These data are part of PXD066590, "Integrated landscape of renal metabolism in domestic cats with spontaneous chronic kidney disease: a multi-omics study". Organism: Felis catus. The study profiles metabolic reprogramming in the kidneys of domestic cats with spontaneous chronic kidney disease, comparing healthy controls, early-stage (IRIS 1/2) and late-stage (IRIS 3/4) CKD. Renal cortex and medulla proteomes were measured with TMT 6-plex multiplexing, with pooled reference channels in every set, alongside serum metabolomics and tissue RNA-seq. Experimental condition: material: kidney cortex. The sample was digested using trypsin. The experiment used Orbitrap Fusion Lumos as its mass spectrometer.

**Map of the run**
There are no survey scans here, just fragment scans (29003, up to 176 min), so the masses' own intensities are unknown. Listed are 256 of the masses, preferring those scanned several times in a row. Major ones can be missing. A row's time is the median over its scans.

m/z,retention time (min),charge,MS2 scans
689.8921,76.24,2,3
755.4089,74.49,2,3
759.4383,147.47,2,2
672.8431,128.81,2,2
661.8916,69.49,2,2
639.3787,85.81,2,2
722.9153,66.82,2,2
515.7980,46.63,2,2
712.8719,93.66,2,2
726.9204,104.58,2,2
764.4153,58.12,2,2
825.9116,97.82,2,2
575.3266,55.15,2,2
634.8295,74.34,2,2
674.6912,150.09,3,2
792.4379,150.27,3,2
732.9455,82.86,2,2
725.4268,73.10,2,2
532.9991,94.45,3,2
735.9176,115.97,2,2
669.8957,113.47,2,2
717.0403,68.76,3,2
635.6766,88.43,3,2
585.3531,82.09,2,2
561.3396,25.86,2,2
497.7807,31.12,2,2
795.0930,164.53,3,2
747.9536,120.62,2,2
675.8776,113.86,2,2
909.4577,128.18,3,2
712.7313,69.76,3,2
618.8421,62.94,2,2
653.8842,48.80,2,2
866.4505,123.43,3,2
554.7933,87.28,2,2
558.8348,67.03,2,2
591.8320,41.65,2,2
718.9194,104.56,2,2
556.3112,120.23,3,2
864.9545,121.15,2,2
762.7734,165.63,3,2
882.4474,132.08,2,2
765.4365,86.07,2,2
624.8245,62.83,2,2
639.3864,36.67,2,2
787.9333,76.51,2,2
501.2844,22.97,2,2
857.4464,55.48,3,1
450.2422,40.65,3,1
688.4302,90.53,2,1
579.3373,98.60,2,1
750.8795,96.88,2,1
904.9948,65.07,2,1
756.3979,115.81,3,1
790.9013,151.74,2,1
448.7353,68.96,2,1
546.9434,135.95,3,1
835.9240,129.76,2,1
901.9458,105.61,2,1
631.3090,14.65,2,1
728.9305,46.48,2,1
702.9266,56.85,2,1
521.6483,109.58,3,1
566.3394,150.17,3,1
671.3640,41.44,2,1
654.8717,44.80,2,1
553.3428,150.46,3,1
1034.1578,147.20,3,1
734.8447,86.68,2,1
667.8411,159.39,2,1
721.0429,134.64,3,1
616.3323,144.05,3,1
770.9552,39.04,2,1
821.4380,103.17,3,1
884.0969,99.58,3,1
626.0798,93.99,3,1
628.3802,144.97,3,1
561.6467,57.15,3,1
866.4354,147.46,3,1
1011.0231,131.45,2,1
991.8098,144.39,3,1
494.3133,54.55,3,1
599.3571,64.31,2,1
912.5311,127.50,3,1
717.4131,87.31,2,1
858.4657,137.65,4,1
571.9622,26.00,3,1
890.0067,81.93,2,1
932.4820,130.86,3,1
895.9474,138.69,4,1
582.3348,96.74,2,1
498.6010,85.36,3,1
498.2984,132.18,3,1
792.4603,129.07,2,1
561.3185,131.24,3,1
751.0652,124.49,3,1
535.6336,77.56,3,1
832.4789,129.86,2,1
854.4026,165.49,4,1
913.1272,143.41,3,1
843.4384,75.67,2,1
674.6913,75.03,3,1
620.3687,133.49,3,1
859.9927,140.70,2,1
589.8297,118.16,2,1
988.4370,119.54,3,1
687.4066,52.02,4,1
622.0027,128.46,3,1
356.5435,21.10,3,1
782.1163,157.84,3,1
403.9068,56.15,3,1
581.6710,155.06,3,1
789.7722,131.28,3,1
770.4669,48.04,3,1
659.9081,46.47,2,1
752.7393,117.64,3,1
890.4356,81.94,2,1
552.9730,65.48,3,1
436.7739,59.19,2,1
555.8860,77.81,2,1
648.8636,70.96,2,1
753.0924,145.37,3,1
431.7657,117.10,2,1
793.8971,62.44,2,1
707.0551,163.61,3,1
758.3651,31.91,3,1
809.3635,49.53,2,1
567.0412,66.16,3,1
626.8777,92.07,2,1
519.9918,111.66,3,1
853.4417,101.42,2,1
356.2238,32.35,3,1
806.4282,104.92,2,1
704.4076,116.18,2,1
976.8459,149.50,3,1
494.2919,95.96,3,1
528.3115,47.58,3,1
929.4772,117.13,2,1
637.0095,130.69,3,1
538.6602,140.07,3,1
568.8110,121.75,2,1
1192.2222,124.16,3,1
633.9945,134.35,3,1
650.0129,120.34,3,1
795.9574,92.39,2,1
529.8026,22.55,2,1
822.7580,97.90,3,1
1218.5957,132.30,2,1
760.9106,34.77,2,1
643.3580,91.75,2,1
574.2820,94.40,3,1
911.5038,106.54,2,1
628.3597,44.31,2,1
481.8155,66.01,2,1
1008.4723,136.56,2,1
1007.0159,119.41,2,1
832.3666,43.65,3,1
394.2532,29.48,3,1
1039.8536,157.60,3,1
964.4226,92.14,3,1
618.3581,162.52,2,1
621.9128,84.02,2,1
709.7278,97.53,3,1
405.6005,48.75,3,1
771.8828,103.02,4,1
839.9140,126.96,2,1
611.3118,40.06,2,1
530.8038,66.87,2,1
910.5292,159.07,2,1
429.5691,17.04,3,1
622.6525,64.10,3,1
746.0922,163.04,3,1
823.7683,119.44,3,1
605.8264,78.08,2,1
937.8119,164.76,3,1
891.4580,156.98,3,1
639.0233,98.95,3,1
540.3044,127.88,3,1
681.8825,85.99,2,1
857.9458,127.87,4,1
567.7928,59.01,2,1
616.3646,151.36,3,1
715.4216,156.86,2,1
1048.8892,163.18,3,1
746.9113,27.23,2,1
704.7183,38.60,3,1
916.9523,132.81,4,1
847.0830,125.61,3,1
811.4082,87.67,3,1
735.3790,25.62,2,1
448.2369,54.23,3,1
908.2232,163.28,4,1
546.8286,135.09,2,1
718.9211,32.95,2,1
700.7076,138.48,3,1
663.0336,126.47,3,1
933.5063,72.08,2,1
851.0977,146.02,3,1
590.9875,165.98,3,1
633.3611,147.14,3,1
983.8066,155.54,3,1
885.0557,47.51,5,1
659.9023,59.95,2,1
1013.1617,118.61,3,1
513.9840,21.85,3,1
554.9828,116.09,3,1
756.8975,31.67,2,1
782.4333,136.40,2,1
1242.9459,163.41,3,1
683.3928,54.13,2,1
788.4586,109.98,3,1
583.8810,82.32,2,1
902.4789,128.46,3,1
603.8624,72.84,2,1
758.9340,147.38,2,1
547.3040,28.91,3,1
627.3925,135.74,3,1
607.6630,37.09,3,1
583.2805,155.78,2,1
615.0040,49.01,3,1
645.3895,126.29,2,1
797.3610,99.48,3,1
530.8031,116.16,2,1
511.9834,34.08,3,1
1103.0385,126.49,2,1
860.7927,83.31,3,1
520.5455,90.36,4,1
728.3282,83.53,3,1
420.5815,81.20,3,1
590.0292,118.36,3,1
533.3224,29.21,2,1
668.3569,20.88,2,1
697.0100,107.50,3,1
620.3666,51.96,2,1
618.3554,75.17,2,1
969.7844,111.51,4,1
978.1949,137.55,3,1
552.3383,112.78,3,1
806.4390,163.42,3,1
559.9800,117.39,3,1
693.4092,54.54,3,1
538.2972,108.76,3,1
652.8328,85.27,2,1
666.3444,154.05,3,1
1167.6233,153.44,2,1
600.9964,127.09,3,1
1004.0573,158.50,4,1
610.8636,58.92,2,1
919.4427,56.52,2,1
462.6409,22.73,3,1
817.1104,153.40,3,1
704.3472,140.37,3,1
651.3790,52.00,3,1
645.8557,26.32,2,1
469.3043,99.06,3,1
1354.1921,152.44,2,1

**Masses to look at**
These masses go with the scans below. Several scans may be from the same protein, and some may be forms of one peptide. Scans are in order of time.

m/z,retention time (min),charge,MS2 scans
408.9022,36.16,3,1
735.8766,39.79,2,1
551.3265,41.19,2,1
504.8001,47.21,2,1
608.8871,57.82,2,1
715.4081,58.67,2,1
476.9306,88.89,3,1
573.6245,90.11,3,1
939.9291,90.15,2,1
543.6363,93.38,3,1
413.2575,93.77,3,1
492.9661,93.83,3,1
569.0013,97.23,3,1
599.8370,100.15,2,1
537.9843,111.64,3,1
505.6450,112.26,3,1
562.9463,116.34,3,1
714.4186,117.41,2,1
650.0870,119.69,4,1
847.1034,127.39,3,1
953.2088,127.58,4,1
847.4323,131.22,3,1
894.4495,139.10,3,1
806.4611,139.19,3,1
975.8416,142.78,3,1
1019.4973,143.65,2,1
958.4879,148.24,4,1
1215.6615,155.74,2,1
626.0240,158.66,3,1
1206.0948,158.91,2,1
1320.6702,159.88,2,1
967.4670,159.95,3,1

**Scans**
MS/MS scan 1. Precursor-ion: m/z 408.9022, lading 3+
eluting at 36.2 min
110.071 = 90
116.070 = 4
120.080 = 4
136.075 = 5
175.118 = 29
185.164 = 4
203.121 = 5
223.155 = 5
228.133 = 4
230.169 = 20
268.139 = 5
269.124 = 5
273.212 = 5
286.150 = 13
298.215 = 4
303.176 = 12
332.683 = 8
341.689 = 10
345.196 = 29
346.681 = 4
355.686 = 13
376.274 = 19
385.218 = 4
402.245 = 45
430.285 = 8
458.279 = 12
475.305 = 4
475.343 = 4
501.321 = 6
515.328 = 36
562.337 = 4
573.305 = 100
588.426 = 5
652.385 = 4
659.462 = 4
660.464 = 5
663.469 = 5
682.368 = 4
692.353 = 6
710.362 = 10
Best candidate: [TMT6plex]-DIDHLVQR 99%
Source protein: L-type lectin-like domain-containing protein (LMAN1, A0ABI7XWC2)
Ion assignments: 110.071 imm. H, 175.118 y1, 228.133 internal VQ, 230.169 cleaved tag, 286.150 y2-17, 303.176 y2, 345.196 b1, 346.681 b4-18^2+, 355.686 b4^2+, 385.218 y3-17, 402.245 y3, 430.285 a2, 458.279 b2, 515.328 y4, 573.305 b3, 652.385 y5, 682.368 a4, 692.353 b4-18, 710.362 b4

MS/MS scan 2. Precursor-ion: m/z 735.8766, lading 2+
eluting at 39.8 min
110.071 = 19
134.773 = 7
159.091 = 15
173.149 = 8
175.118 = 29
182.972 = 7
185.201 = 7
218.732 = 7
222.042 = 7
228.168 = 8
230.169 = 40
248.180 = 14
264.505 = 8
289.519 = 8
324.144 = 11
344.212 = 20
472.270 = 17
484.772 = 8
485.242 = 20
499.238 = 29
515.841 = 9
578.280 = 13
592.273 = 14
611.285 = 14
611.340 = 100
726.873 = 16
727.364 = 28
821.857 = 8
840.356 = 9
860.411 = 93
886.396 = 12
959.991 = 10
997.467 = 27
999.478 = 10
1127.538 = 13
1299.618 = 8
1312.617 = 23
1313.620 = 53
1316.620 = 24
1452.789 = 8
Best candidate: [TMT6plex]-NQLC[Carbamidomethyl]DHWIR 99%
Source protein: Lipocalin/cytosolic fatty-acid binding domain-containing protein (A0ABI7YJ76)
Ion assignments: 110.071 imm. H, 159.091 imm. W, 175.118 y1, 230.169 cleaved tag, 324.144 internal HW, 344.212 b1, 472.270 b2, 499.238 b6^2+, 592.273 b7^2+, 611.340 y4, 726.873 prec-18^2+, 727.364 prec-17^2+, 860.411 b5, 886.396 y6, 997.467 b6, 999.478 y7, 1127.538 y8

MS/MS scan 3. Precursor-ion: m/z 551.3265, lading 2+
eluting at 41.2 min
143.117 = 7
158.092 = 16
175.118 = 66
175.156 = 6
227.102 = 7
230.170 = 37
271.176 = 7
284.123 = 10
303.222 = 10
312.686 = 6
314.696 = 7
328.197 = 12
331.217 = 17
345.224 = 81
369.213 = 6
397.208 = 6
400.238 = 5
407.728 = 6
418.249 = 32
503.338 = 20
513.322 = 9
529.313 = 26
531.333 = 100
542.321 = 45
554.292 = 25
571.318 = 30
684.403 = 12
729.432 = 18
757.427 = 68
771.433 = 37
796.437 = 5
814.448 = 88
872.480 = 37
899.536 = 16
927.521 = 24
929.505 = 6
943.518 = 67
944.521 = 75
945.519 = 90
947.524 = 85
Best candidate: [TMT6plex]-TSLPEGIR 99%
Source protein: Galectin (A0ABI8AAP9)
Ion assignments: 158.092 y1-17, 175.118 y1, 227.102 internal PE, 230.170 cleaved tag, 271.176 y2-17, 284.123 internal PEG, 303.222 a1, 328.197 y3-17, 331.217 b1, 345.224 y3, 397.208 internal LPEG, 400.238 b2-18, 418.249 b2, 503.338 a3, 513.322 b3-18, 531.333 b3, 542.321 prec-18^2+, 554.292 y5-17, 571.318 y5, 684.403 y6, 729.432 a5, 757.427 b5, 771.433 y7, 796.437 b6-18, 814.448 b6

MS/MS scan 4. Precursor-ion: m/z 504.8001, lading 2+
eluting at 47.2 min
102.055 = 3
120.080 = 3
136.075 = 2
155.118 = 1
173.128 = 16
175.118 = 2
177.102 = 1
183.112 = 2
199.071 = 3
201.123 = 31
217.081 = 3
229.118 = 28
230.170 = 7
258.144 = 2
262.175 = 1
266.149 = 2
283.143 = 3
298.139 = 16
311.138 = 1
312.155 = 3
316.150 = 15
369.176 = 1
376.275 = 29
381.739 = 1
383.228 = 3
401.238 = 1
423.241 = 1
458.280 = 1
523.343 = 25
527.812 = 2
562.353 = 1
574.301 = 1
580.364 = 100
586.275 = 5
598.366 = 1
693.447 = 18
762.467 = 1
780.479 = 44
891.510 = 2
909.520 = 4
Best candidate: VESLGFK[TMT6plex] 99%
Source protein: FMN hydroxy acid dehydrogenase domain-containing protein (HAO2, A0ABI8A0C7)
Ion assignments: 102.055 imm. E, 120.080 imm. F, 199.071 internal ES-18, 201.123 a2, 217.081 internal ES, 229.118 b2, 230.170 cleaved tag, 258.144 internal SLG, 298.139 b3-18, 316.150 b3, 376.275 y1, 381.739 y5-18^2+, 523.343 y2, 562.353 y3-18, 580.364 y3, 693.447 y4, 762.467 y5-18, 780.479 y5, 891.510 y6-18, 909.520 y6

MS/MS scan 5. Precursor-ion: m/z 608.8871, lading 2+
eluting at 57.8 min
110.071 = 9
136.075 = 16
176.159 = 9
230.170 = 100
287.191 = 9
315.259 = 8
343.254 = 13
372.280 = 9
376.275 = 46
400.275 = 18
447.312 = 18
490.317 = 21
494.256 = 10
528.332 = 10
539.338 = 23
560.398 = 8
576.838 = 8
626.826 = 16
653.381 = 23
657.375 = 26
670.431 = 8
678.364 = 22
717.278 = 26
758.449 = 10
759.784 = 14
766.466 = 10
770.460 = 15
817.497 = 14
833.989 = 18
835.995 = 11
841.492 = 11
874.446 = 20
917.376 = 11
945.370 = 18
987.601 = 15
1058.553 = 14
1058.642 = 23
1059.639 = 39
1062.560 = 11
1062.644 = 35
Best candidate: [TMT6plex]-GLGAEIAK[TMT6plex] 99%
Source protein: SUMO-activating enzyme subunit 1 (SAE1, A0ABI8AEC6)
Ion assignments: 230.170 cleaved tag, 287.191 b1, 372.280 a2, 376.275 y1, 400.275 b2, 447.312 y2, 528.332 b4, 560.398 y3, 657.375 b5, 770.460 b6, 817.497 y6, 841.492 b7

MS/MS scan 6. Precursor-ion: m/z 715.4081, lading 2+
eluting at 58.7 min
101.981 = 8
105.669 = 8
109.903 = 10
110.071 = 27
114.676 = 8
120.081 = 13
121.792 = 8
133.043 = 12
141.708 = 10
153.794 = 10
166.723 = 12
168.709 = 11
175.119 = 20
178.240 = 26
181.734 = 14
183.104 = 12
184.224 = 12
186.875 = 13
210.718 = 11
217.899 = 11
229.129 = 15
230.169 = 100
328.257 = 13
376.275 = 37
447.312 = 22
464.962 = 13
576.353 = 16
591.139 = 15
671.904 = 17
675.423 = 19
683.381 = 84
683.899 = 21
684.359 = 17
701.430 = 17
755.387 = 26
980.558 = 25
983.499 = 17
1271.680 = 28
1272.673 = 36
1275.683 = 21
Best candidate: [TMT6plex]-GYYAAVEAK[TMT6plex] 99%
Source protein: Ski2 like RNA helicase (SKIV2L, A0ABI7YWR9)
Ion assignments: 230.169 cleaved tag, 376.275 y1, 447.312 y2, 576.353 y3, 675.423 y4, 684.359 b4, 755.387 b5, 980.558 y7, 983.499 b7

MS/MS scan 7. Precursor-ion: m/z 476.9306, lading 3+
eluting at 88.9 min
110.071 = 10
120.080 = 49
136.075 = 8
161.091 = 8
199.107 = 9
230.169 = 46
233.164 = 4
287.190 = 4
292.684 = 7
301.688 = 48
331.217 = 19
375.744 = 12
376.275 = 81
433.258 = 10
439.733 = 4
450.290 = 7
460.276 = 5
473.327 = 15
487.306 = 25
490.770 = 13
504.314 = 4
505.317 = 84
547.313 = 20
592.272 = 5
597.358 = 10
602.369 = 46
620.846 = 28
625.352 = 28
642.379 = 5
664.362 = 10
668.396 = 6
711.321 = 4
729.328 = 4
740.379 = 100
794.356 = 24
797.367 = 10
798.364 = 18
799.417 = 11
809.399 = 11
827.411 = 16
Best candidate: [TMT6plex]-TFFDSPEK[TMT6plex] 99%
Source protein: NADH dehydrogenase [ubiquinone] 1 beta subcomplex subunit 5, mitochondrial (A0ABI7XVY1)
Ion assignments: 120.080 imm. F, 230.169 cleaved tag, 292.684 y3-18^2+, 301.688 y3^2+, 331.217 b1, 376.275 y1, 450.290 a2, 460.276 b2-18, 487.306 y2-18, 505.317 y2, 597.358 a3, 602.369 y3, 625.352 b3, 740.379 b4, 799.417 a5, 809.399 b5-18, 827.411 b5

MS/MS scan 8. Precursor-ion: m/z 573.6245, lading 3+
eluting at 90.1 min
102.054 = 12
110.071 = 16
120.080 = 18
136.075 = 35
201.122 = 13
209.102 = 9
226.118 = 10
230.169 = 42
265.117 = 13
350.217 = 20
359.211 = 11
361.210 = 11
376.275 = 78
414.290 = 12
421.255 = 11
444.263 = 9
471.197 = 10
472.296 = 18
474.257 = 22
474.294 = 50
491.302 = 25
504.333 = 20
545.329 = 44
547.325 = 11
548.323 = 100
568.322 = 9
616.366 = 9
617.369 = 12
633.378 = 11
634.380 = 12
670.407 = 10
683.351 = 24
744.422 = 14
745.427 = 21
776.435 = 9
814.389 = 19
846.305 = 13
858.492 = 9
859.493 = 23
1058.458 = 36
Best candidate: IVHAFDMEDLGDK[TMT6plex] 99%
Source protein: CDGSH iron-sulfur domain-containing protein 2 (CISD1, A0ABI7Z8T9)
Ion assignments: 102.054 imm. E, 110.071 imm. H, 120.080 imm. F, 209.102 internal HA, 230.169 cleaved tag, 350.217 b3, 376.275 y1, 421.255 b4, 471.197 internal HAFD, 491.302 y2, 548.323 y3, 568.322 b5, 683.351 b6, 776.435 y5, 814.389 b7, 1058.458 b9

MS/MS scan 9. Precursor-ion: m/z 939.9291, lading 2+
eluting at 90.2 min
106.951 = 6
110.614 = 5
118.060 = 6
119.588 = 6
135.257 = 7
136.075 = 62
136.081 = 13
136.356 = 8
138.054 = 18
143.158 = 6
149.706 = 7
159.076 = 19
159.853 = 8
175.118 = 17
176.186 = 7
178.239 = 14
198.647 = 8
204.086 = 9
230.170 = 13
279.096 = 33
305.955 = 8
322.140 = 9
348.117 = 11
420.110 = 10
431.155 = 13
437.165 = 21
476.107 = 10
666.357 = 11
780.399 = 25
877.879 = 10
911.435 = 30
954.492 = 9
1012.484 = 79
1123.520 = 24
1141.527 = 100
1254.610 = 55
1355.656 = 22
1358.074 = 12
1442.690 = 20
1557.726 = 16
Best candidate: SAYDSTIETMNYSQIR 99%
Source protein: ATP-citrate synthase (ACLY, A0ABI8A244)
Ion assignments: 136.075 imm. Y, 159.076 b2, 175.118 y1, 279.096 internal YD, 322.140 b3, 437.165 b4, 666.357 y5, 780.399 y6, 911.435 y7, 1012.484 y8, 1123.520 y9-18, 1141.527 y9, 1254.610 y10, 1355.656 y11, 1442.690 y12, 1557.726 y13

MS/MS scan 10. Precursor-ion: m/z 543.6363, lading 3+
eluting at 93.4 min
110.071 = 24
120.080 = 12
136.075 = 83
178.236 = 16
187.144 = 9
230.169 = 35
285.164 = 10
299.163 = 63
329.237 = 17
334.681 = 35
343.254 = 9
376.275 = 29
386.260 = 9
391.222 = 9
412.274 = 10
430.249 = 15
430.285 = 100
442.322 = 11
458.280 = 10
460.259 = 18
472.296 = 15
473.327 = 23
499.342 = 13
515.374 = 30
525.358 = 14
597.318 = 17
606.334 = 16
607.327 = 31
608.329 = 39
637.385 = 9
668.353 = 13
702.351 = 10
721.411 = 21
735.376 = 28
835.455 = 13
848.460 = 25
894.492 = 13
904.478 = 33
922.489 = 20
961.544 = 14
Best candidate: [TMT6plex]-TEHALLEGFNIR 99%
Source protein: VPS33B late endosome and lysosome associated (VPS33B, A0ABI7YFW5)
Ion assignments: 110.071 imm. H, 120.080 imm. F, 230.169 cleaved tag, 299.163 b3^2+, 334.681 b4^2+, 391.222 b5^2+, 460.259 b2, 597.318 b3, 606.334 y5, 668.353 b4, 735.376 y6, 848.460 y7, 961.544 y8

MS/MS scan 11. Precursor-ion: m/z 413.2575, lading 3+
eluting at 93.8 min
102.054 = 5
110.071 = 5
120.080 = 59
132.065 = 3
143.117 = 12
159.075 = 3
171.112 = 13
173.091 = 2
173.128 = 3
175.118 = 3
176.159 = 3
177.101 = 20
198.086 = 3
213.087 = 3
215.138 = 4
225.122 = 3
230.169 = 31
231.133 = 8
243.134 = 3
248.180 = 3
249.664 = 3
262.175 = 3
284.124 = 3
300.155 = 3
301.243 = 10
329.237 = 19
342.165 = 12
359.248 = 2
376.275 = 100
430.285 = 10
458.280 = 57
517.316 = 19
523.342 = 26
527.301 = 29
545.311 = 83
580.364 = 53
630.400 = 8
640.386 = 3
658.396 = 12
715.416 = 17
Compared with scan 4, this peptide measures about 229.17 Da heavier. Recurring here: that scan's y1, y2 and y3. Moved by the same mass: that scan's b2 to 458.280, b3 to 545.311.
Best candidate: [TMT6plex]-VESLGFK[TMT6plex] 98%
Source protein: FMN hydroxy acid dehydrogenase domain-containing protein (HAO2, A0ABI8A0C7)
Ion assignments: 102.054 imm. E, 120.080 imm. F, 143.117 internal LG-28, 171.112 internal LG, 230.169 cleaved tag, 262.175 y2^2+, 301.243 a1, 329.237 b1, 359.248 y1-17, 376.275 y1, 430.285 a2, 458.280 b2, 517.316 a3, 523.342 y2, 527.301 b3-18, 545.311 b3, 580.364 y3, 630.400 a4, 640.386 b4-18, 658.396 b4, 715.416 b5

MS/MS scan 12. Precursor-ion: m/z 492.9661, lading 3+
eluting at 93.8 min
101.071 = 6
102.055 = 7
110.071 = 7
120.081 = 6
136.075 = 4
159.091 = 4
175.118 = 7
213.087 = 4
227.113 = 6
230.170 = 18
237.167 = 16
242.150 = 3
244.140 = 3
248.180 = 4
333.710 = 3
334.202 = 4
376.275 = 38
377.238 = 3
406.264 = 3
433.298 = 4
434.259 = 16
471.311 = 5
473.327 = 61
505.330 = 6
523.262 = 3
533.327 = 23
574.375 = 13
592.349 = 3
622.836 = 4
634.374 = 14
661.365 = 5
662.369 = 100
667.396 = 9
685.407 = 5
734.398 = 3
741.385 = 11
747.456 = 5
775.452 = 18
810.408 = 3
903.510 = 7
Best candidate: [TMT6plex]-GFVEIQTPK[TMT6plex] 99%
Source protein: Aspartate--tRNA ligase, cytoplasmic (DARS1, A0ABI7YHC1)
Ion assignments: 101.071 imm. Q, 102.055 imm. E, 120.081 imm. F, 230.170 cleaved tag, 237.167 y2^2+, 242.150 internal IQ, 376.275 y1, 406.264 a2, 434.259 b2, 473.327 y2, 505.330 a3, 533.327 b3, 574.375 y3, 634.374 a4, 662.369 b4, 685.407 y4-17, 747.456 a5, 775.452 b5, 903.510 b6

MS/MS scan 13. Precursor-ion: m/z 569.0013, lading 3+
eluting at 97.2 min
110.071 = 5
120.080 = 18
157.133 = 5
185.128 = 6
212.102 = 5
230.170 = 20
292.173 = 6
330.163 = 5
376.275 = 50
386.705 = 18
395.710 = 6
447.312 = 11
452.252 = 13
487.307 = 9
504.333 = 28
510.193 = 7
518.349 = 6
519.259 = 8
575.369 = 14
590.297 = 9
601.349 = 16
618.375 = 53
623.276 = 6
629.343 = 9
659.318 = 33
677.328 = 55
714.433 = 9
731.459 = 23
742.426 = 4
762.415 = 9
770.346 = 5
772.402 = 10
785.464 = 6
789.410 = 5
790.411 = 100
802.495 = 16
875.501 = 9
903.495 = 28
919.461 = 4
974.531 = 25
Best candidate: [TMT6plex]-SSDASLLALNQK[TMT6plex] 99%
Source protein: Plasmalemma vesicle associated protein (PLVAP, A0ABI8A7S7)
Ion assignments: 157.133 internal LA-28, 185.128 internal LA, 230.170 cleaved tag, 376.275 y1, 487.307 y2-17, 504.333 y2, 519.259 b3, 590.297 b4, 601.349 y3-17, 618.375 y3, 659.318 b5-18, 677.328 b5, 714.433 y4-17, 731.459 y4, 762.415 a6, 772.402 b6-18, 785.464 y5-17, 790.411 b6, 802.495 y5, 875.501 a7, 903.495 b7, 974.531 b8

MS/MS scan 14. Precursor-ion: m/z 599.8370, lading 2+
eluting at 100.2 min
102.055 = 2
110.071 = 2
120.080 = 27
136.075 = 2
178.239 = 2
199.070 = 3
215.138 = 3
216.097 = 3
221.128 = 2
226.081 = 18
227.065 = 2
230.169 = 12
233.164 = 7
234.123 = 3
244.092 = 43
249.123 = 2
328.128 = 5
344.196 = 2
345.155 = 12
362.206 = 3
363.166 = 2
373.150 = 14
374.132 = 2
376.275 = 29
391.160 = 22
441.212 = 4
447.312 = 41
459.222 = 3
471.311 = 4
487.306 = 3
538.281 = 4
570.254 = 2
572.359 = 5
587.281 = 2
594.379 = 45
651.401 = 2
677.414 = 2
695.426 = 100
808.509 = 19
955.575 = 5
Best candidate: ENFITFAK[TMT6plex] 99%
Source protein: Lipocalin/cytosolic fatty-acid binding domain-containing protein (A0ABI7YJ76)
Ion assignments: 102.055 a1, 120.080 imm. F, 215.138 internal IT, 216.097 a2, 221.128 internal TF-28, 226.081 b2-18, 227.065 b2-17, 230.169 cleaved tag, 244.092 b2, 249.123 internal TF, 344.196 internal FIT-18, 362.206 internal FIT, 363.166 a3, 373.150 b3-18, 374.132 b3-17, 376.275 y1, 391.160 b3, 447.312 y2, 587.281 b5-18, 594.379 y3, 677.414 y4-18, 695.426 y4, 808.509 y5, 955.575 y6

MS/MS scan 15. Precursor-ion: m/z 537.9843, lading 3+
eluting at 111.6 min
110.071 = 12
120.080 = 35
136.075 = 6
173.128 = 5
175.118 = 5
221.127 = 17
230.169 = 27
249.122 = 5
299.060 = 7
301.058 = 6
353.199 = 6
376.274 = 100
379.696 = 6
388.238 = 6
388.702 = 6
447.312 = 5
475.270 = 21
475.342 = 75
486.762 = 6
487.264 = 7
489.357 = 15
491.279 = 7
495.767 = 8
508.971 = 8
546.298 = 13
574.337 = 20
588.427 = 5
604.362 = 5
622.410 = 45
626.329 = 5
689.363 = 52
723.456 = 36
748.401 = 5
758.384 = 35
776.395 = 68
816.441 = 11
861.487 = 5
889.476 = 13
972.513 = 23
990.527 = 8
Best candidate: [TMT6plex]-SASVDSLTFVK[TMT6plex] 99%
Source protein: Choline/carnitine acyltransferase domain-containing protein (CRAT, A0ABI7XV32)
Ion assignments: 120.080 imm. F, 221.127 internal TF-28, 230.169 cleaved tag, 249.122 internal TF, 376.274 y1, 388.238 b2, 475.270 b3, 475.342 y2, 574.337 b4, 622.410 y3, 689.363 b5, 723.456 y4, 748.401 a6, 758.384 b6-18, 776.395 b6, 861.487 a7, 889.476 b7, 972.513 b8-18, 990.527 b8

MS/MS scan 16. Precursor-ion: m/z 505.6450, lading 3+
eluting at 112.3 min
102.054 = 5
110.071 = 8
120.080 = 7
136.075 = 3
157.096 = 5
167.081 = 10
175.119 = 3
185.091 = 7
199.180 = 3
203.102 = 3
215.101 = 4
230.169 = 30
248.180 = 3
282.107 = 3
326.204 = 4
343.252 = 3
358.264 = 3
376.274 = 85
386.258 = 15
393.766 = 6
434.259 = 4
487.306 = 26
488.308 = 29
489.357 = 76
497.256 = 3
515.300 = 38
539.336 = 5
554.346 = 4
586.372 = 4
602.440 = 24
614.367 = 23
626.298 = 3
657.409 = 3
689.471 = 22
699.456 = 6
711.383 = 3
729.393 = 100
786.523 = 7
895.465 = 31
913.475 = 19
Best candidate: [TMT6plex]-GVEVDPSLIK[TMT6plex] 99%
Source protein: Dynamin-like GTPase OPA1, mitochondrial (OPA1, A0ABI7ZJL2)
Ion assignments: 102.054 imm. E, 157.096 internal PS-28, 167.081 internal PS-18, 185.091 internal PS, 215.101 internal VD, 230.169 cleaved tag, 358.264 a2, 376.274 y1, 386.258 b2, 393.766 y5^2+, 487.306 a3, 489.357 y2, 515.300 b3, 586.372 a4, 602.440 y3, 614.367 b4, 689.471 y4, 711.383 b5-18, 729.393 b5, 786.523 y5, 895.465 b7-18, 913.475 b7

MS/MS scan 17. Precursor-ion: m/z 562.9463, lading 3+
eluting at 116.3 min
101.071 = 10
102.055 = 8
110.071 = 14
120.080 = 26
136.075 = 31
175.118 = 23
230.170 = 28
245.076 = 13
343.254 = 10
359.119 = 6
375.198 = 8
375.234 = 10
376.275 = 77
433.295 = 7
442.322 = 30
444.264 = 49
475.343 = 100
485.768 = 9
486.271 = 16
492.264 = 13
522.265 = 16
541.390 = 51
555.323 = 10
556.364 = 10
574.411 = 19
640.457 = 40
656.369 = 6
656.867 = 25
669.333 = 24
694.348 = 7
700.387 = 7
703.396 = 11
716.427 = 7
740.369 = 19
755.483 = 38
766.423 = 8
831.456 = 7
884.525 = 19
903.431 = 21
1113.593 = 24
Best candidate: SGQAQALQYAFFAER 90%
Source protein: Peroxisomal bifunctional enzyme (EHHADH, A0ABI8A615)
Ion assignments: 101.071 imm. Q, 102.055 imm. E, 120.080 imm. F, 136.075 imm. Y, 175.118 y1, 375.198 y3, 522.265 y4, 669.333 y5, 740.369 y6, 903.431 y7

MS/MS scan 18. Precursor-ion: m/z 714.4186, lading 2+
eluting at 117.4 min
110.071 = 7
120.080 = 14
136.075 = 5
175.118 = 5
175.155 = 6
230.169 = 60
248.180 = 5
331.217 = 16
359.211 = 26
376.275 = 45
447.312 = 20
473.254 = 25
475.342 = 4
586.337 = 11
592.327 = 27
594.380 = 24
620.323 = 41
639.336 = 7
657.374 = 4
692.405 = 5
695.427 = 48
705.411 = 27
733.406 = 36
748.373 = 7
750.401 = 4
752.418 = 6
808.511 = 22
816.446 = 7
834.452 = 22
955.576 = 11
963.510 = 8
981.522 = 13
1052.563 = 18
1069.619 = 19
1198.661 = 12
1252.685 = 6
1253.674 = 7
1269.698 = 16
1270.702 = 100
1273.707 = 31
Relative to scan 14, the neutral mass is about 229.16 Da heavier. Shared peaks include scan 14's y1, y2, y3, y4, y5 and y6. Shifted by that mass: that scan's b2 to 473.254, b3 to 620.323.
Best candidate: [TMT6plex]-ENFITFAK[TMT6plex] 99%
Source protein: Lipocalin/cytosolic fatty-acid binding domain-containing protein (A0ABI7YJ76)
Ion assignments: 120.080 imm. F, 230.169 cleaved tag, 331.217 a1, 359.211 b1, 376.275 y1, 447.312 y2, 473.254 b2, 592.327 a3, 594.380 y3, 620.323 b3, 695.427 y4, 705.411 prec-18^2+, 733.406 b4, 808.511 y5, 816.446 b5-18, 834.452 b5, 955.576 y6, 963.510 b6-18, 981.522 b6, 1052.563 b7, 1069.619 y7

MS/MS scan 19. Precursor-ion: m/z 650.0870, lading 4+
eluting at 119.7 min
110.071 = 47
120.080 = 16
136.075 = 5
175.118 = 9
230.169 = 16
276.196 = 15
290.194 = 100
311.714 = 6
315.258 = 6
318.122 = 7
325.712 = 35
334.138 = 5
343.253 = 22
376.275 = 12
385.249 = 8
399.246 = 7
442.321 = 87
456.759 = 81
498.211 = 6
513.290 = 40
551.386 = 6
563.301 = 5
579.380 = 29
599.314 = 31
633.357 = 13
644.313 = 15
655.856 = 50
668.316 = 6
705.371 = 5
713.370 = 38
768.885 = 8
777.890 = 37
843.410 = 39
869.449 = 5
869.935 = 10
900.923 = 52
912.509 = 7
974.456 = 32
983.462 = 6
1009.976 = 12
Best candidate: [TMT6plex]-IVHAFDMEDLGDK[TMT6plex]AVYC[Carbamidomethyl]R 99%
Source protein: CDGSH iron-sulfur domain-containing protein 2 (CISD1, A0ABI7Z8T9)
Ion assignments: 110.071 imm. H, 120.080 imm. F, 136.075 imm. Y, 175.118 y1, 230.169 cleaved tag, 290.194 b3^2+, 315.258 a1, 318.122 y2-17, 325.712 b4^2+, 334.138 internal AFD, 343.253 b1, 399.246 b5^2+, 442.321 b2, 456.759 b6^2+, 498.211 y3, 513.290 y6^2+, 551.386 a3, 579.380 b3, 599.314 y8^2+, 644.313 b9^2+, 655.856 y9^2+, 668.316 y5, 713.370 y10^2+, 768.885 y11-18^2+, 777.890 y11^2+, 843.410 y12^2+, 900.923 y13^2+, 912.509 b6, 974.456 y14^2+, 1009.976 y15^2+

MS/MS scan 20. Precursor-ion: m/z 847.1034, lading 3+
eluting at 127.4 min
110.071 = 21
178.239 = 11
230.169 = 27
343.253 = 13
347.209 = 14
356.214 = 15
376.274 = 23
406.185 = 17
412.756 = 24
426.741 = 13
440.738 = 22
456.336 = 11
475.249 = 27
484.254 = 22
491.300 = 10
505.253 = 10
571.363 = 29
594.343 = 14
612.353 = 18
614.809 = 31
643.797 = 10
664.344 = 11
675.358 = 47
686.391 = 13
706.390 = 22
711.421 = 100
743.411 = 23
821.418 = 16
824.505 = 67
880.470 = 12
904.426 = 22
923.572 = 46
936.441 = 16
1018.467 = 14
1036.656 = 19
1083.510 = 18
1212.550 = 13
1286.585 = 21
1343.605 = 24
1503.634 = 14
Best candidate: [TMT6plex]-SPPTVLVIC[Carbamidomethyl]GPGNNGGDGLVC[Carbamidomethyl]AR 99%
Source protein: NAD(P)H-hydrate epimerase (NAXE, A0ABI7X5R1)
Ion assignments: 230.169 cleaved tag, 406.185 y3, 505.253 y4, 594.343 b4-18, 612.353 b4, 643.797 y13^2+, 675.358 y6, 711.421 b5, 824.505 b6, 904.426 y9, 923.572 b7, 1018.467 y10, 1036.656 b8, 1286.585 y13, 1343.605 y14, 1503.634 y15

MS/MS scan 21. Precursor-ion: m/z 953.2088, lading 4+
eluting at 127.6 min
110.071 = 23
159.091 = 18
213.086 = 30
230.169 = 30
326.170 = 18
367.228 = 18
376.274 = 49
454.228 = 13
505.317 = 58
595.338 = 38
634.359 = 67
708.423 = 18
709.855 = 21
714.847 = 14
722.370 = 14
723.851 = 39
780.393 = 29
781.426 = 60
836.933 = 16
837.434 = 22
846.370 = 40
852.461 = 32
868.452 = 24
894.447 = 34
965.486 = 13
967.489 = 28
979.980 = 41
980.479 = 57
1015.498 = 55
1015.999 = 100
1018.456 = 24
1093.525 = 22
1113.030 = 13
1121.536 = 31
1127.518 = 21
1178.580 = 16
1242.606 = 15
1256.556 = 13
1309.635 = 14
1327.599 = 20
Best candidate: [TMT6plex]-HIDIC[Carbamidomethyl]PENTHILDGNAPDLQAEC[Carbamidomethyl]DAFEEK[TMT6plex] 99%
Source protein: Glucosamine-6-phosphate isomerase (GNPDA1, A0ABI8AI95)
Ion assignments: 110.071 imm. H, 213.086 internal PD, 230.169 cleaved tag, 326.170 internal PDL, 367.228 b1, 376.274 y1, 454.228 internal PDLQ, 505.317 y2, 595.338 b3, 634.359 y3, 708.423 b4, 714.847 b10-18^2+, 723.851 b10^2+, 780.393 b11^2+, 781.426 y4, 836.933 b12^2+, 837.434 b12^2+ isotope, 852.461 y5, 868.452 b5, 894.447 b13^2+, 967.489 y6, 979.980 b15^2+, 980.479 b15^2+ isotope, 1015.498 b16^2+, 1015.999 b16^2+ isotope, 1113.030 b18-17^2+, 1121.536 b18^2+, 1127.518 y7, 1256.556 y8, 1309.635 b9, 1327.599 y9

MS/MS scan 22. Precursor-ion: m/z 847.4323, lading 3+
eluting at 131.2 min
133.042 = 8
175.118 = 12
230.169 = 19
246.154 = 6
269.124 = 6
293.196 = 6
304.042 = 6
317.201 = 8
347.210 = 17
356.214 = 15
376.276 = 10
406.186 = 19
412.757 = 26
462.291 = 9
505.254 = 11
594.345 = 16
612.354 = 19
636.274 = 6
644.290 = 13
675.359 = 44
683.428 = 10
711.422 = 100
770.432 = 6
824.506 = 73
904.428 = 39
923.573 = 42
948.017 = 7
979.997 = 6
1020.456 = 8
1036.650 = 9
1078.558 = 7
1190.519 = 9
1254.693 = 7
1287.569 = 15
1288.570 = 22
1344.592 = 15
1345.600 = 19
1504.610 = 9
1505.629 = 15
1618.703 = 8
Relative to scan 20, the neutral mass is about 0.99 Da heavier. The peaks in common include scan 20's b5, b6, b7, b8, y3, y4, y6 and y9. Shifted by that mass, divided by the ion's charge: scan 20's y13 to 1287.569, y13^2+ to 644.290, y14 to 1344.592, y15 to 1504.610.
Best candidate: [TMT6plex]-SPPTVLVIC[Carbamidomethyl]GPGNN[Deamidated]GGDGLVC[Carbamidomethyl]AR 95%
Source protein: NAD(P)H-hydrate epimerase (NAXE, A0ABI7X5R1)
Ion assignments: 133.042 imm. C(cam), 175.118 y1, 230.169 cleaved tag, 246.154 y2, 269.124 internal PGN, 317.201 b1, 406.186 y3, 505.254 y4, 594.345 b4-18, 612.354 b4, 644.290 y13^2+, 675.359 y6, 683.428 a5, 711.422 b5, 824.506 b6, 904.428 y9, 923.573 b7, 1036.650 b8, 1190.519 y12, 1287.569 y13, 1288.570 y13 isotope, 1344.592 y14, 1345.600 y14 isotope, 1504.610 y15

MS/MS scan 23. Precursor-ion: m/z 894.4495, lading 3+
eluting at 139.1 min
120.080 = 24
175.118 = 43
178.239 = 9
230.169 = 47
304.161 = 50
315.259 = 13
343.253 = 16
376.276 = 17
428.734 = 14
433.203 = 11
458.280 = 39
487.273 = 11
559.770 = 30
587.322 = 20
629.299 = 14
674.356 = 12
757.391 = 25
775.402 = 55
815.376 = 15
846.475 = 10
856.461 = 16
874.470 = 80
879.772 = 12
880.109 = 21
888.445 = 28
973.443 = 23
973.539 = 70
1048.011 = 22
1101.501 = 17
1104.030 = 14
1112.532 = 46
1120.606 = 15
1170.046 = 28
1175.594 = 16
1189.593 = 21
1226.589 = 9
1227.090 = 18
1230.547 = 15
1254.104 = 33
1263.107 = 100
Best candidate: [TMT6plex]-LDESTVVFNSLEQGTWGREER 99%
Source protein: Galectin (A0ABI8AAP9)
Ion assignments: 120.080 imm. F, 175.118 y1, 230.169 cleaved tag, 304.161 y2, 315.259 a1, 343.253 b1, 433.203 y3, 458.280 b2, 559.770 y9^2+, 587.322 b3, 629.299 y5-17, 674.356 b4, 757.391 b5-18, 775.402 b5, 815.376 y6-17, 846.475 a6, 856.461 b6-18, 874.470 b6, 888.445 prec-18^3+, 973.443 y8-17, 973.539 b7, 1048.011 y18^2+, 1101.501 y9-17, 1112.532 y19^2+, 1120.606 b8, 1170.046 y20^2+, 1189.593 b19^2+, 1230.547 y10-17, 1254.104 b20^2+

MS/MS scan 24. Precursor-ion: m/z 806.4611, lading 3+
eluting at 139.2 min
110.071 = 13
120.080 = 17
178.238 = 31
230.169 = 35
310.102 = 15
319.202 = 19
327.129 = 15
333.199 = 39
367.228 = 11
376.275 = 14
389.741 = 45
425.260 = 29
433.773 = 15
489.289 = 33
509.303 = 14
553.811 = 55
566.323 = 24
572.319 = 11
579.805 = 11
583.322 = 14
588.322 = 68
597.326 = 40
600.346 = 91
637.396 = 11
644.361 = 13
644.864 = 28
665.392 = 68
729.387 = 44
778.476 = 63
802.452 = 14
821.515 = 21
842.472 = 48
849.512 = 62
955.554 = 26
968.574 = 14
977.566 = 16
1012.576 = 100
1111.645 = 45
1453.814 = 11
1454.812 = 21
Best candidate: [TMT6plex]-HAAGVLAQESLVGLLEPINTR 99%
Source protein: Hydroxypyruvate isomerase (putative) (HYI, A0ABI8AF89)
Ion assignments: 110.071 imm. H, 230.169 cleaved tag, 333.199 b5^2+, 367.228 b1, 389.741 b6^2+, 425.260 b7^2+, 489.289 b8^2+, 509.303 b3, 553.811 b9^2+, 566.323 b4, 583.322 y5-17, 588.322 b10-18^2+, 597.326 b10^2+, 600.346 y5, 637.396 a5, 644.864 b11-18^2+, 665.392 b5, 729.387 y6, 778.476 b6, 821.515 a7, 842.472 y7, 849.512 b7, 955.554 y8, 977.566 b8, 1012.576 y9, 1111.645 y10

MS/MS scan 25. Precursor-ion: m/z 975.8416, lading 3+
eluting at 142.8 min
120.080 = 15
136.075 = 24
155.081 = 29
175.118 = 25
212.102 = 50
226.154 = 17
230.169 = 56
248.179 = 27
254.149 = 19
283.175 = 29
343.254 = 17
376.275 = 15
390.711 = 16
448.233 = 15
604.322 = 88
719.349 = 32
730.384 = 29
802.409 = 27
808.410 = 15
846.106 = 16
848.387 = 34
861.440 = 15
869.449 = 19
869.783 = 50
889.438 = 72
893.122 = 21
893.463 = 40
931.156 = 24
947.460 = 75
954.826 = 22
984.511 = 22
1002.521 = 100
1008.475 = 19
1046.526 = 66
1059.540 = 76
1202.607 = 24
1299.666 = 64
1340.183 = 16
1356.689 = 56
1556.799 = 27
Best candidate: [TMT6plex]-IGQNC[Carbamidomethyl]SIGPNVSLGPGVVVEDGVC[Carbamidomethyl]IR 99%
Source protein: mannose-1-phosphate guanylyltransferase (GMPPB, A0ABI7ZRE7)
Ion assignments: 155.081 internal GP, 175.118 y1, 212.102 internal PN, 230.169 cleaved tag, 254.149 internal PGV, 343.254 b1, 448.233 y3, 604.322 y5, 719.349 y6, 802.409 b5, 848.387 y7, 861.440 a6, 889.438 b6, 947.460 y8, 984.511 b7-18, 1002.521 b7, 1046.526 y9, 1059.540 b8, 1202.607 y11, 1299.666 y12, 1356.689 y13, 1556.799 y15

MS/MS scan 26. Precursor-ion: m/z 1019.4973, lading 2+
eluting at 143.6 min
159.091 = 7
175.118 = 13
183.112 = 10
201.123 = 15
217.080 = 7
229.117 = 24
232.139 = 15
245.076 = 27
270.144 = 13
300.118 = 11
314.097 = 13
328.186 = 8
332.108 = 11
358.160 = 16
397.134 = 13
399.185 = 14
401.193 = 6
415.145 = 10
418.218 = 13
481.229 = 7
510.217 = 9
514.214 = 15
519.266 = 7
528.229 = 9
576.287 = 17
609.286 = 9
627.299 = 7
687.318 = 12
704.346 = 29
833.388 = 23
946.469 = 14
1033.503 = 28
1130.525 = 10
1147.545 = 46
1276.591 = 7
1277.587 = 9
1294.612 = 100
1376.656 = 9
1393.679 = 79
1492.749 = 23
Best candidate: LDESTVVFNSLEQGTWGR 99%
Source protein: Galectin (A0ABI8AAP9)
Ion assignments: 159.091 imm. W, 175.118 y1, 201.123 a2, 217.080 internal ES, 229.117 b2, 232.139 y2, 245.076 internal DE, 314.097 internal DES-18, 332.108 internal DES, 358.160 b3, 401.193 y3-17, 418.218 y3, 519.266 y4, 528.229 b5-18, 576.287 y5, 627.299 b6-18, 687.318 y6-17, 704.346 y6, 833.388 y7, 946.469 y8, 1033.503 y9, 1130.525 y10-17, 1147.545 y10, 1276.591 y11-18, 1277.587 y11-17, 1294.612 y11, 1376.656 y12-17, 1393.679 y12, 1492.749 y13

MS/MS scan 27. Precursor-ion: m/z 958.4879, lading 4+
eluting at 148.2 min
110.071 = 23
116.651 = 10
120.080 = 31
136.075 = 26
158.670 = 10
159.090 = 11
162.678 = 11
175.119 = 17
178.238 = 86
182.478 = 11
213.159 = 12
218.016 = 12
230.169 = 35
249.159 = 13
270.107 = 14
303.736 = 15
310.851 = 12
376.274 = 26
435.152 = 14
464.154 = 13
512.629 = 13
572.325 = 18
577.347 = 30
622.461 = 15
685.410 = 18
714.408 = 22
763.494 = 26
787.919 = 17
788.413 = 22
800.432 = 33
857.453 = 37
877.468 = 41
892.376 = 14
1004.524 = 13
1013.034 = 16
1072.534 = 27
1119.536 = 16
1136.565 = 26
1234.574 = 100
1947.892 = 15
Best candidate: [TMT6plex]-DLNLDGFDDIVIGAPLEDDHGGAVYIYHGSGK[TMT6plex] 90%
Source protein: VWFA domain-containing protein (ITGA1, A0ABI7XSL0)
Ion assignments: 110.071 imm. H, 120.080 imm. F, 136.075 imm. Y, 213.159 internal IV, 230.169 cleaved tag, 376.274 y1, 435.152 internal DGFD, 572.325 b3, 577.347 y4, 685.410 b4, 714.408 y5, 787.919 y13^2+, 788.413 y13^2+ isotope, 800.432 b5, 857.453 b6, 877.468 y6, 1004.524 b7, 1072.534 y18^2+, 1119.536 b8, 1136.565 y20^2+, 1234.574 b9

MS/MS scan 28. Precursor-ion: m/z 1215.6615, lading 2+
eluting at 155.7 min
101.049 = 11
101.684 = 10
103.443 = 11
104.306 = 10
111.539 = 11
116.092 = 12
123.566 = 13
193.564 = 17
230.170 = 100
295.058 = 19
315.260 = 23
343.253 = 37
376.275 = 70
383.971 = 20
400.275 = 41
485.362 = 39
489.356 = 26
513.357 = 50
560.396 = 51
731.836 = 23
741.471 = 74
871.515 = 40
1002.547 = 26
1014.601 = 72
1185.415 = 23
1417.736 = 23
Best candidate: [TMT6plex]-LGILDEMVNSDPVEEAIK[TMT6plex] 90%
Source protein: Peroxisomal bifunctional enzyme (EHHADH, A0ABI8A615)
Ion assignments: 230.170 cleaved tag, 315.260 a1, 343.253 b1, 376.275 y1, 400.275 b2, 485.362 a3, 489.356 y2, 513.357 b3, 560.396 y3, 741.471 b5, 1014.601 y7

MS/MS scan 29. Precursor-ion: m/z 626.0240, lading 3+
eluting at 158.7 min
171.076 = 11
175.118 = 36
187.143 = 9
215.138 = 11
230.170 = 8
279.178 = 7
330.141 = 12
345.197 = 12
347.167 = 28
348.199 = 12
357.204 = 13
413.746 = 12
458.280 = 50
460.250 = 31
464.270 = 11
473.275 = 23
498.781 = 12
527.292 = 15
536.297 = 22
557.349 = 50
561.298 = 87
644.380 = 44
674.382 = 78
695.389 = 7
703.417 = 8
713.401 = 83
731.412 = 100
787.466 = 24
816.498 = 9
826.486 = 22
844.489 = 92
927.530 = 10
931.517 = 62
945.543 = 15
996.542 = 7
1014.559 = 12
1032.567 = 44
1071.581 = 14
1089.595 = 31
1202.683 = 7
Best candidate: [TMT6plex]-DLVSSLTSGLLTIGDR 99%
Source protein: ATP-citrate synthase (ACLY, A0ABI8A244)
Ion assignments: 175.118 y1, 187.143 internal LT-28, 215.138 internal LT, 230.170 cleaved tag, 330.141 y3-17, 345.197 b1, 347.167 y3, 413.746 y8-18^2+, 458.280 b2, 460.250 y4, 557.349 b3, 561.298 y5, 644.380 b4, 674.382 y6, 703.417 a5, 713.401 b5-18, 731.412 b5, 787.466 y7, 816.498 a6, 826.486 b6-18, 844.489 b6, 927.530 b7-18, 931.517 y9, 945.543 b7, 1014.559 b8-18, 1032.567 b8, 1071.581 b9-18, 1089.595 b9, 1202.683 b10

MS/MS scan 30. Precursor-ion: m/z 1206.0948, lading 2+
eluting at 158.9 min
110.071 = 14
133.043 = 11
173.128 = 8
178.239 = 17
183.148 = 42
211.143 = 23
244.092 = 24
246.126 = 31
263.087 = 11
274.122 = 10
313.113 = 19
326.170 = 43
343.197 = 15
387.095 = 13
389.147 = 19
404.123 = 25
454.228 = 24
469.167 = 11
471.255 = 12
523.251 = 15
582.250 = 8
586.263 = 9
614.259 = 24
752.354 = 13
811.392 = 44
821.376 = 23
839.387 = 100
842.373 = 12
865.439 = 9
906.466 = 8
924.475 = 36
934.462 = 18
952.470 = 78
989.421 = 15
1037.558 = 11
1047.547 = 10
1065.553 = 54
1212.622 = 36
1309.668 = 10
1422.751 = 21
Best candidate: SLGLTDDHIIFPIPIDQC[Carbamidomethyl]IDE 90%
Source protein: Lipocalin/cytosolic fatty-acid binding domain-containing protein (A0ABI7YJ76)
Ion assignments: 110.071 imm. H, 133.043 imm. C(cam), 173.128 a2, 183.148 internal PI-28, 211.143 internal PI, 244.092 internal DQ, 246.126 internal C[Carbamidomethyl]I-28, 263.087 y2, 274.122 internal C[Carbamidomethyl]I, 326.170 internal PID, 389.147 internal C[Carbamidomethyl]ID, 404.123 internal DQC[Carbamidomethyl], 454.228 internal PIDQ, 469.167 internal TDDH, 614.259 internal PIDQC[Carbamidomethyl], 811.392 a8, 821.376 b8-18, 839.387 b8, 924.475 a9, 934.462 b9-18, 952.470 b9, 989.421 y8, 1037.558 a10, 1047.547 b10-18, 1065.553 b10, 1212.622 b11, 1309.668 b12, 1422.751 b13

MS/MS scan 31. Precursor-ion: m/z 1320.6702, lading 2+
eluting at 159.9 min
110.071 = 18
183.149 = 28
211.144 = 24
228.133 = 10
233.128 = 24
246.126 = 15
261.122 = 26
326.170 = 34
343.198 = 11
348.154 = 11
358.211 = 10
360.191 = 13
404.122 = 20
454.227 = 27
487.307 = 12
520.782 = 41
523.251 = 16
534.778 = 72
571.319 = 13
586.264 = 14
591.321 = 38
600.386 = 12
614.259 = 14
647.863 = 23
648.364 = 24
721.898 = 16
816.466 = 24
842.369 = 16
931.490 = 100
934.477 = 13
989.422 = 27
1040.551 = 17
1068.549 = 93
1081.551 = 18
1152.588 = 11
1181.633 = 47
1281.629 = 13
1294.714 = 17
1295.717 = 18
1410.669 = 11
Relative to scan 30, the neutral mass is about 229.15 Da heavier. The peaks in common include scan 30's y8. Moved by the same mass: scan 30's b8 to 1068.549, b9 to 1181.633, b10 to 1294.714.
Best candidate: [TMT6plex]-SLGLTDDHIIFPIPIDQC[Carbamidomethyl]IDE 90%
Source protein: Lipocalin/cytosolic fatty-acid binding domain-containing protein (A0ABI7YJ76)
Ion assignments: 110.071 imm. H, 326.170 internal PID, 358.211 internal IFP, 404.122 internal DQC[Carbamidomethyl], 454.227 internal PIDQ, 487.307 b3, 600.386 b4, 614.259 internal PIDQC[Carbamidomethyl], 647.863 b10^2+, 648.364 b10^2+ isotope, 816.466 b6, 931.490 b7, 989.422 y8, 1040.551 a8, 1068.549 b8, 1181.633 b9, 1294.714 b10, 1295.717 b10 isotope

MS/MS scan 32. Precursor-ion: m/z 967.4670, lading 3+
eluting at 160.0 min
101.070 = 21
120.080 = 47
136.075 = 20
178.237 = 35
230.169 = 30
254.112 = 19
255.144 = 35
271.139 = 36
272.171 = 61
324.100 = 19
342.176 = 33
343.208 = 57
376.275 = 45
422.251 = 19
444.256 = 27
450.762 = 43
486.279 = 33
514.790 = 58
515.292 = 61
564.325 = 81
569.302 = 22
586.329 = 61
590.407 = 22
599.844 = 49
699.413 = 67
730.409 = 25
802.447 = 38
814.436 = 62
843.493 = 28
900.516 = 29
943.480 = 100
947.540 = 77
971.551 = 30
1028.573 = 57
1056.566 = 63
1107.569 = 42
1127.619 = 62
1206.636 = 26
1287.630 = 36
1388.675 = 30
Best candidate: AAQAAGVC[Carbamidomethyl]YITSTFATC[Carbamidomethyl]ALEDIAATAPR 99%
Source protein: FMN hydroxy acid dehydrogenase domain-containing protein (HAO2, A0ABI8A0C7)
Ion assignments: 101.070 imm. Q, 120.080 imm. F, 136.075 imm. Y, 254.112 b3-17, 255.144 y2-17, 271.139 b3, 272.171 y2, 324.100 internal C[Carbamidomethyl]Y, 342.176 b4, 343.208 y3, 444.256 y4, 515.292 y5, 569.302 b7, 586.329 y6, 699.413 y7, 814.436 y8, 943.480 y9, 1056.566 y10, 1287.630 y12, 1388.675 y13

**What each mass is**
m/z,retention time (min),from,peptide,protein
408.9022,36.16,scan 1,[TMT6plex]-DIDHLVQR,LMAN1
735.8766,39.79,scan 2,[TMT6plex]-NQLC[Carbamidomethyl]DHWIR,Lipocalin/cytosolic fatty-acid binding domain-containing protein (A0ABI7YJ76)
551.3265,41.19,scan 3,[TMT6plex]-TSLPEGIR,Galectin (A0ABI8AAP9)
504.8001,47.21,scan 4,VESLGFK[TMT6plex],HAO2
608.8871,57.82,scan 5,[TMT6plex]-GLGAEIAK[TMT6plex],SAE1
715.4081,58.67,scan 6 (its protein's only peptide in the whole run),[TMT6plex]-GYYAAVEAK[TMT6plex],SKIV2L (rests on one peptide)
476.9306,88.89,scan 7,[TMT6plex]-TFFDSPEK[TMT6plex],"NADH dehydrogenase [ubiquinone] 1 beta subcomplex subunit 5, mitochondrial (A0ABI7XVY1)"
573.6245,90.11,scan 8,IVHAFDMEDLGDK[TMT6plex],CISD1
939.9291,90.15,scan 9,SAYDSTIETMNYSQIR,ACLY
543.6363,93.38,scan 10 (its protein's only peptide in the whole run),[TMT6plex]-TEHALLEGFNIR,VPS33B (rests on one peptide)
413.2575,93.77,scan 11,[TMT6plex]-VESLGFK[TMT6plex],HAO2
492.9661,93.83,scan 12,[TMT6plex]-GFVEIQTPK[TMT6plex],DARS1
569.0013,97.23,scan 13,[TMT6plex]-SSDASLLALNQK[TMT6plex],PLVAP
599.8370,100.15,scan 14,ENFITFAK[TMT6plex],Lipocalin/cytosolic fatty-acid binding domain-containing protein (A0ABI7YJ76)
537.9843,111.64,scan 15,[TMT6plex]-SASVDSLTFVK[TMT6plex],CRAT
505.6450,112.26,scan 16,[TMT6plex]-GVEVDPSLIK[TMT6plex],OPA1
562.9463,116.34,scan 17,SGQAQALQYAFFAER,EHHADH
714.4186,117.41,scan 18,[TMT6plex]-ENFITFAK[TMT6plex],Lipocalin/cytosolic fatty-acid binding domain-containing protein (A0ABI7YJ76)
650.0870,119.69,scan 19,[TMT6plex]-IVHAFDMEDLGDK[TMT6plex]AVYC[Carbamidomethyl]R,CISD1
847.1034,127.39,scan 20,[TMT6plex]-SPPTVLVIC[Carbamidomethyl]GPGNNGGDGLVC[Carbamidomethyl]AR,NAXE
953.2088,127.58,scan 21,[TMT6plex]-HIDIC[Carbamidomethyl]PENTHILDGNAPDLQAEC[Carbamidomethyl]DAFEEK[TMT6plex],GNPDA1
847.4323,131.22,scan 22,[TMT6plex]-SPPTVLVIC[Carbamidomethyl]GPGNN[Deamidated]GGDGLVC[Carbamidomethyl]AR,NAXE
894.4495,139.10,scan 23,[TMT6plex]-LDESTVVFNSLEQGTWGREER,Galectin (A0ABI8AAP9)
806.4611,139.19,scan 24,[TMT6plex]-HAAGVLAQESLVGLLEPINTR,HYI
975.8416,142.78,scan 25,[TMT6plex]-IGQNC[Carbamidomethyl]SIGPNVSLGPGVVVEDGVC[Carbamidomethyl]IR,GMPPB
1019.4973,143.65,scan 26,LDESTVVFNSLEQGTWGR,Galectin (A0ABI8AAP9)
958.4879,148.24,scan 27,[TMT6plex]-DLNLDGFDDIVIGAPLEDDHGGAVYIYHGSGK[TMT6plex],ITGA1
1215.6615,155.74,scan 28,[TMT6plex]-LGILDEMVNSDPVEEAIK[TMT6plex],EHHADH
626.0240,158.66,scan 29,[TMT6plex]-DLVSSLTSGLLTIGDR,ACLY
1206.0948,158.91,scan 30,SLGLTDDHIIFPIPIDQC[Carbamidomethyl]IDE,Lipocalin/cytosolic fatty-acid binding domain-containing protein (A0ABI7YJ76)
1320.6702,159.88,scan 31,[TMT6plex]-SLGLTDDHIIFPIPIDQC[Carbamidomethyl]IDE,Lipocalin/cytosolic fatty-acid binding domain-containing protein (A0ABI7YJ76)
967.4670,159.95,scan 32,AAQAAGVC[Carbamidomethyl]YITSTFATC[Carbamidomethyl]ALEDIAATAPR,HAO2

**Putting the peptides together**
- Scans 2, 14, 18, 30 and 31: 3 peptides of Lipocalin/cytosolic fatty-acid binding domain-containing protein (A0ABI7YJ76). These scans cover residues 201-209 and 278-306 of its 306 residues.
- Scans 3, 23 and 26: 3 peptides of Galectin (A0ABI8AAP9). These scans cover residues 11-18 and 58-78 of its 166 residues.
- Scans 4, 11 and 32: 2 peptides of FMN hydroxy acid dehydrogenase domain-containing protein (HAO2, A0ABI8A0C7). These scans cover residues 118-145 and 168-174 of its 376 residues.
- Scans 8 and 19: 2 peptides of CDGSH iron-sulfur domain-containing protein 2 (CISD1, A0ABI7Z8T9). These scans cover residues 152-169 of its 204 residues.
- Scans 9 and 29: 2 peptides of ATP-citrate synthase (ACLY, A0ABI8A244). These scans cover residues 591-606 and 933-948 of its 1115 residues.
- Scans 17 and 28: 2 peptides of Peroxisomal bifunctional enzyme (EHHADH, A0ABI8A615). These scans cover residues 249-266 and 345-359 of its 806 residues.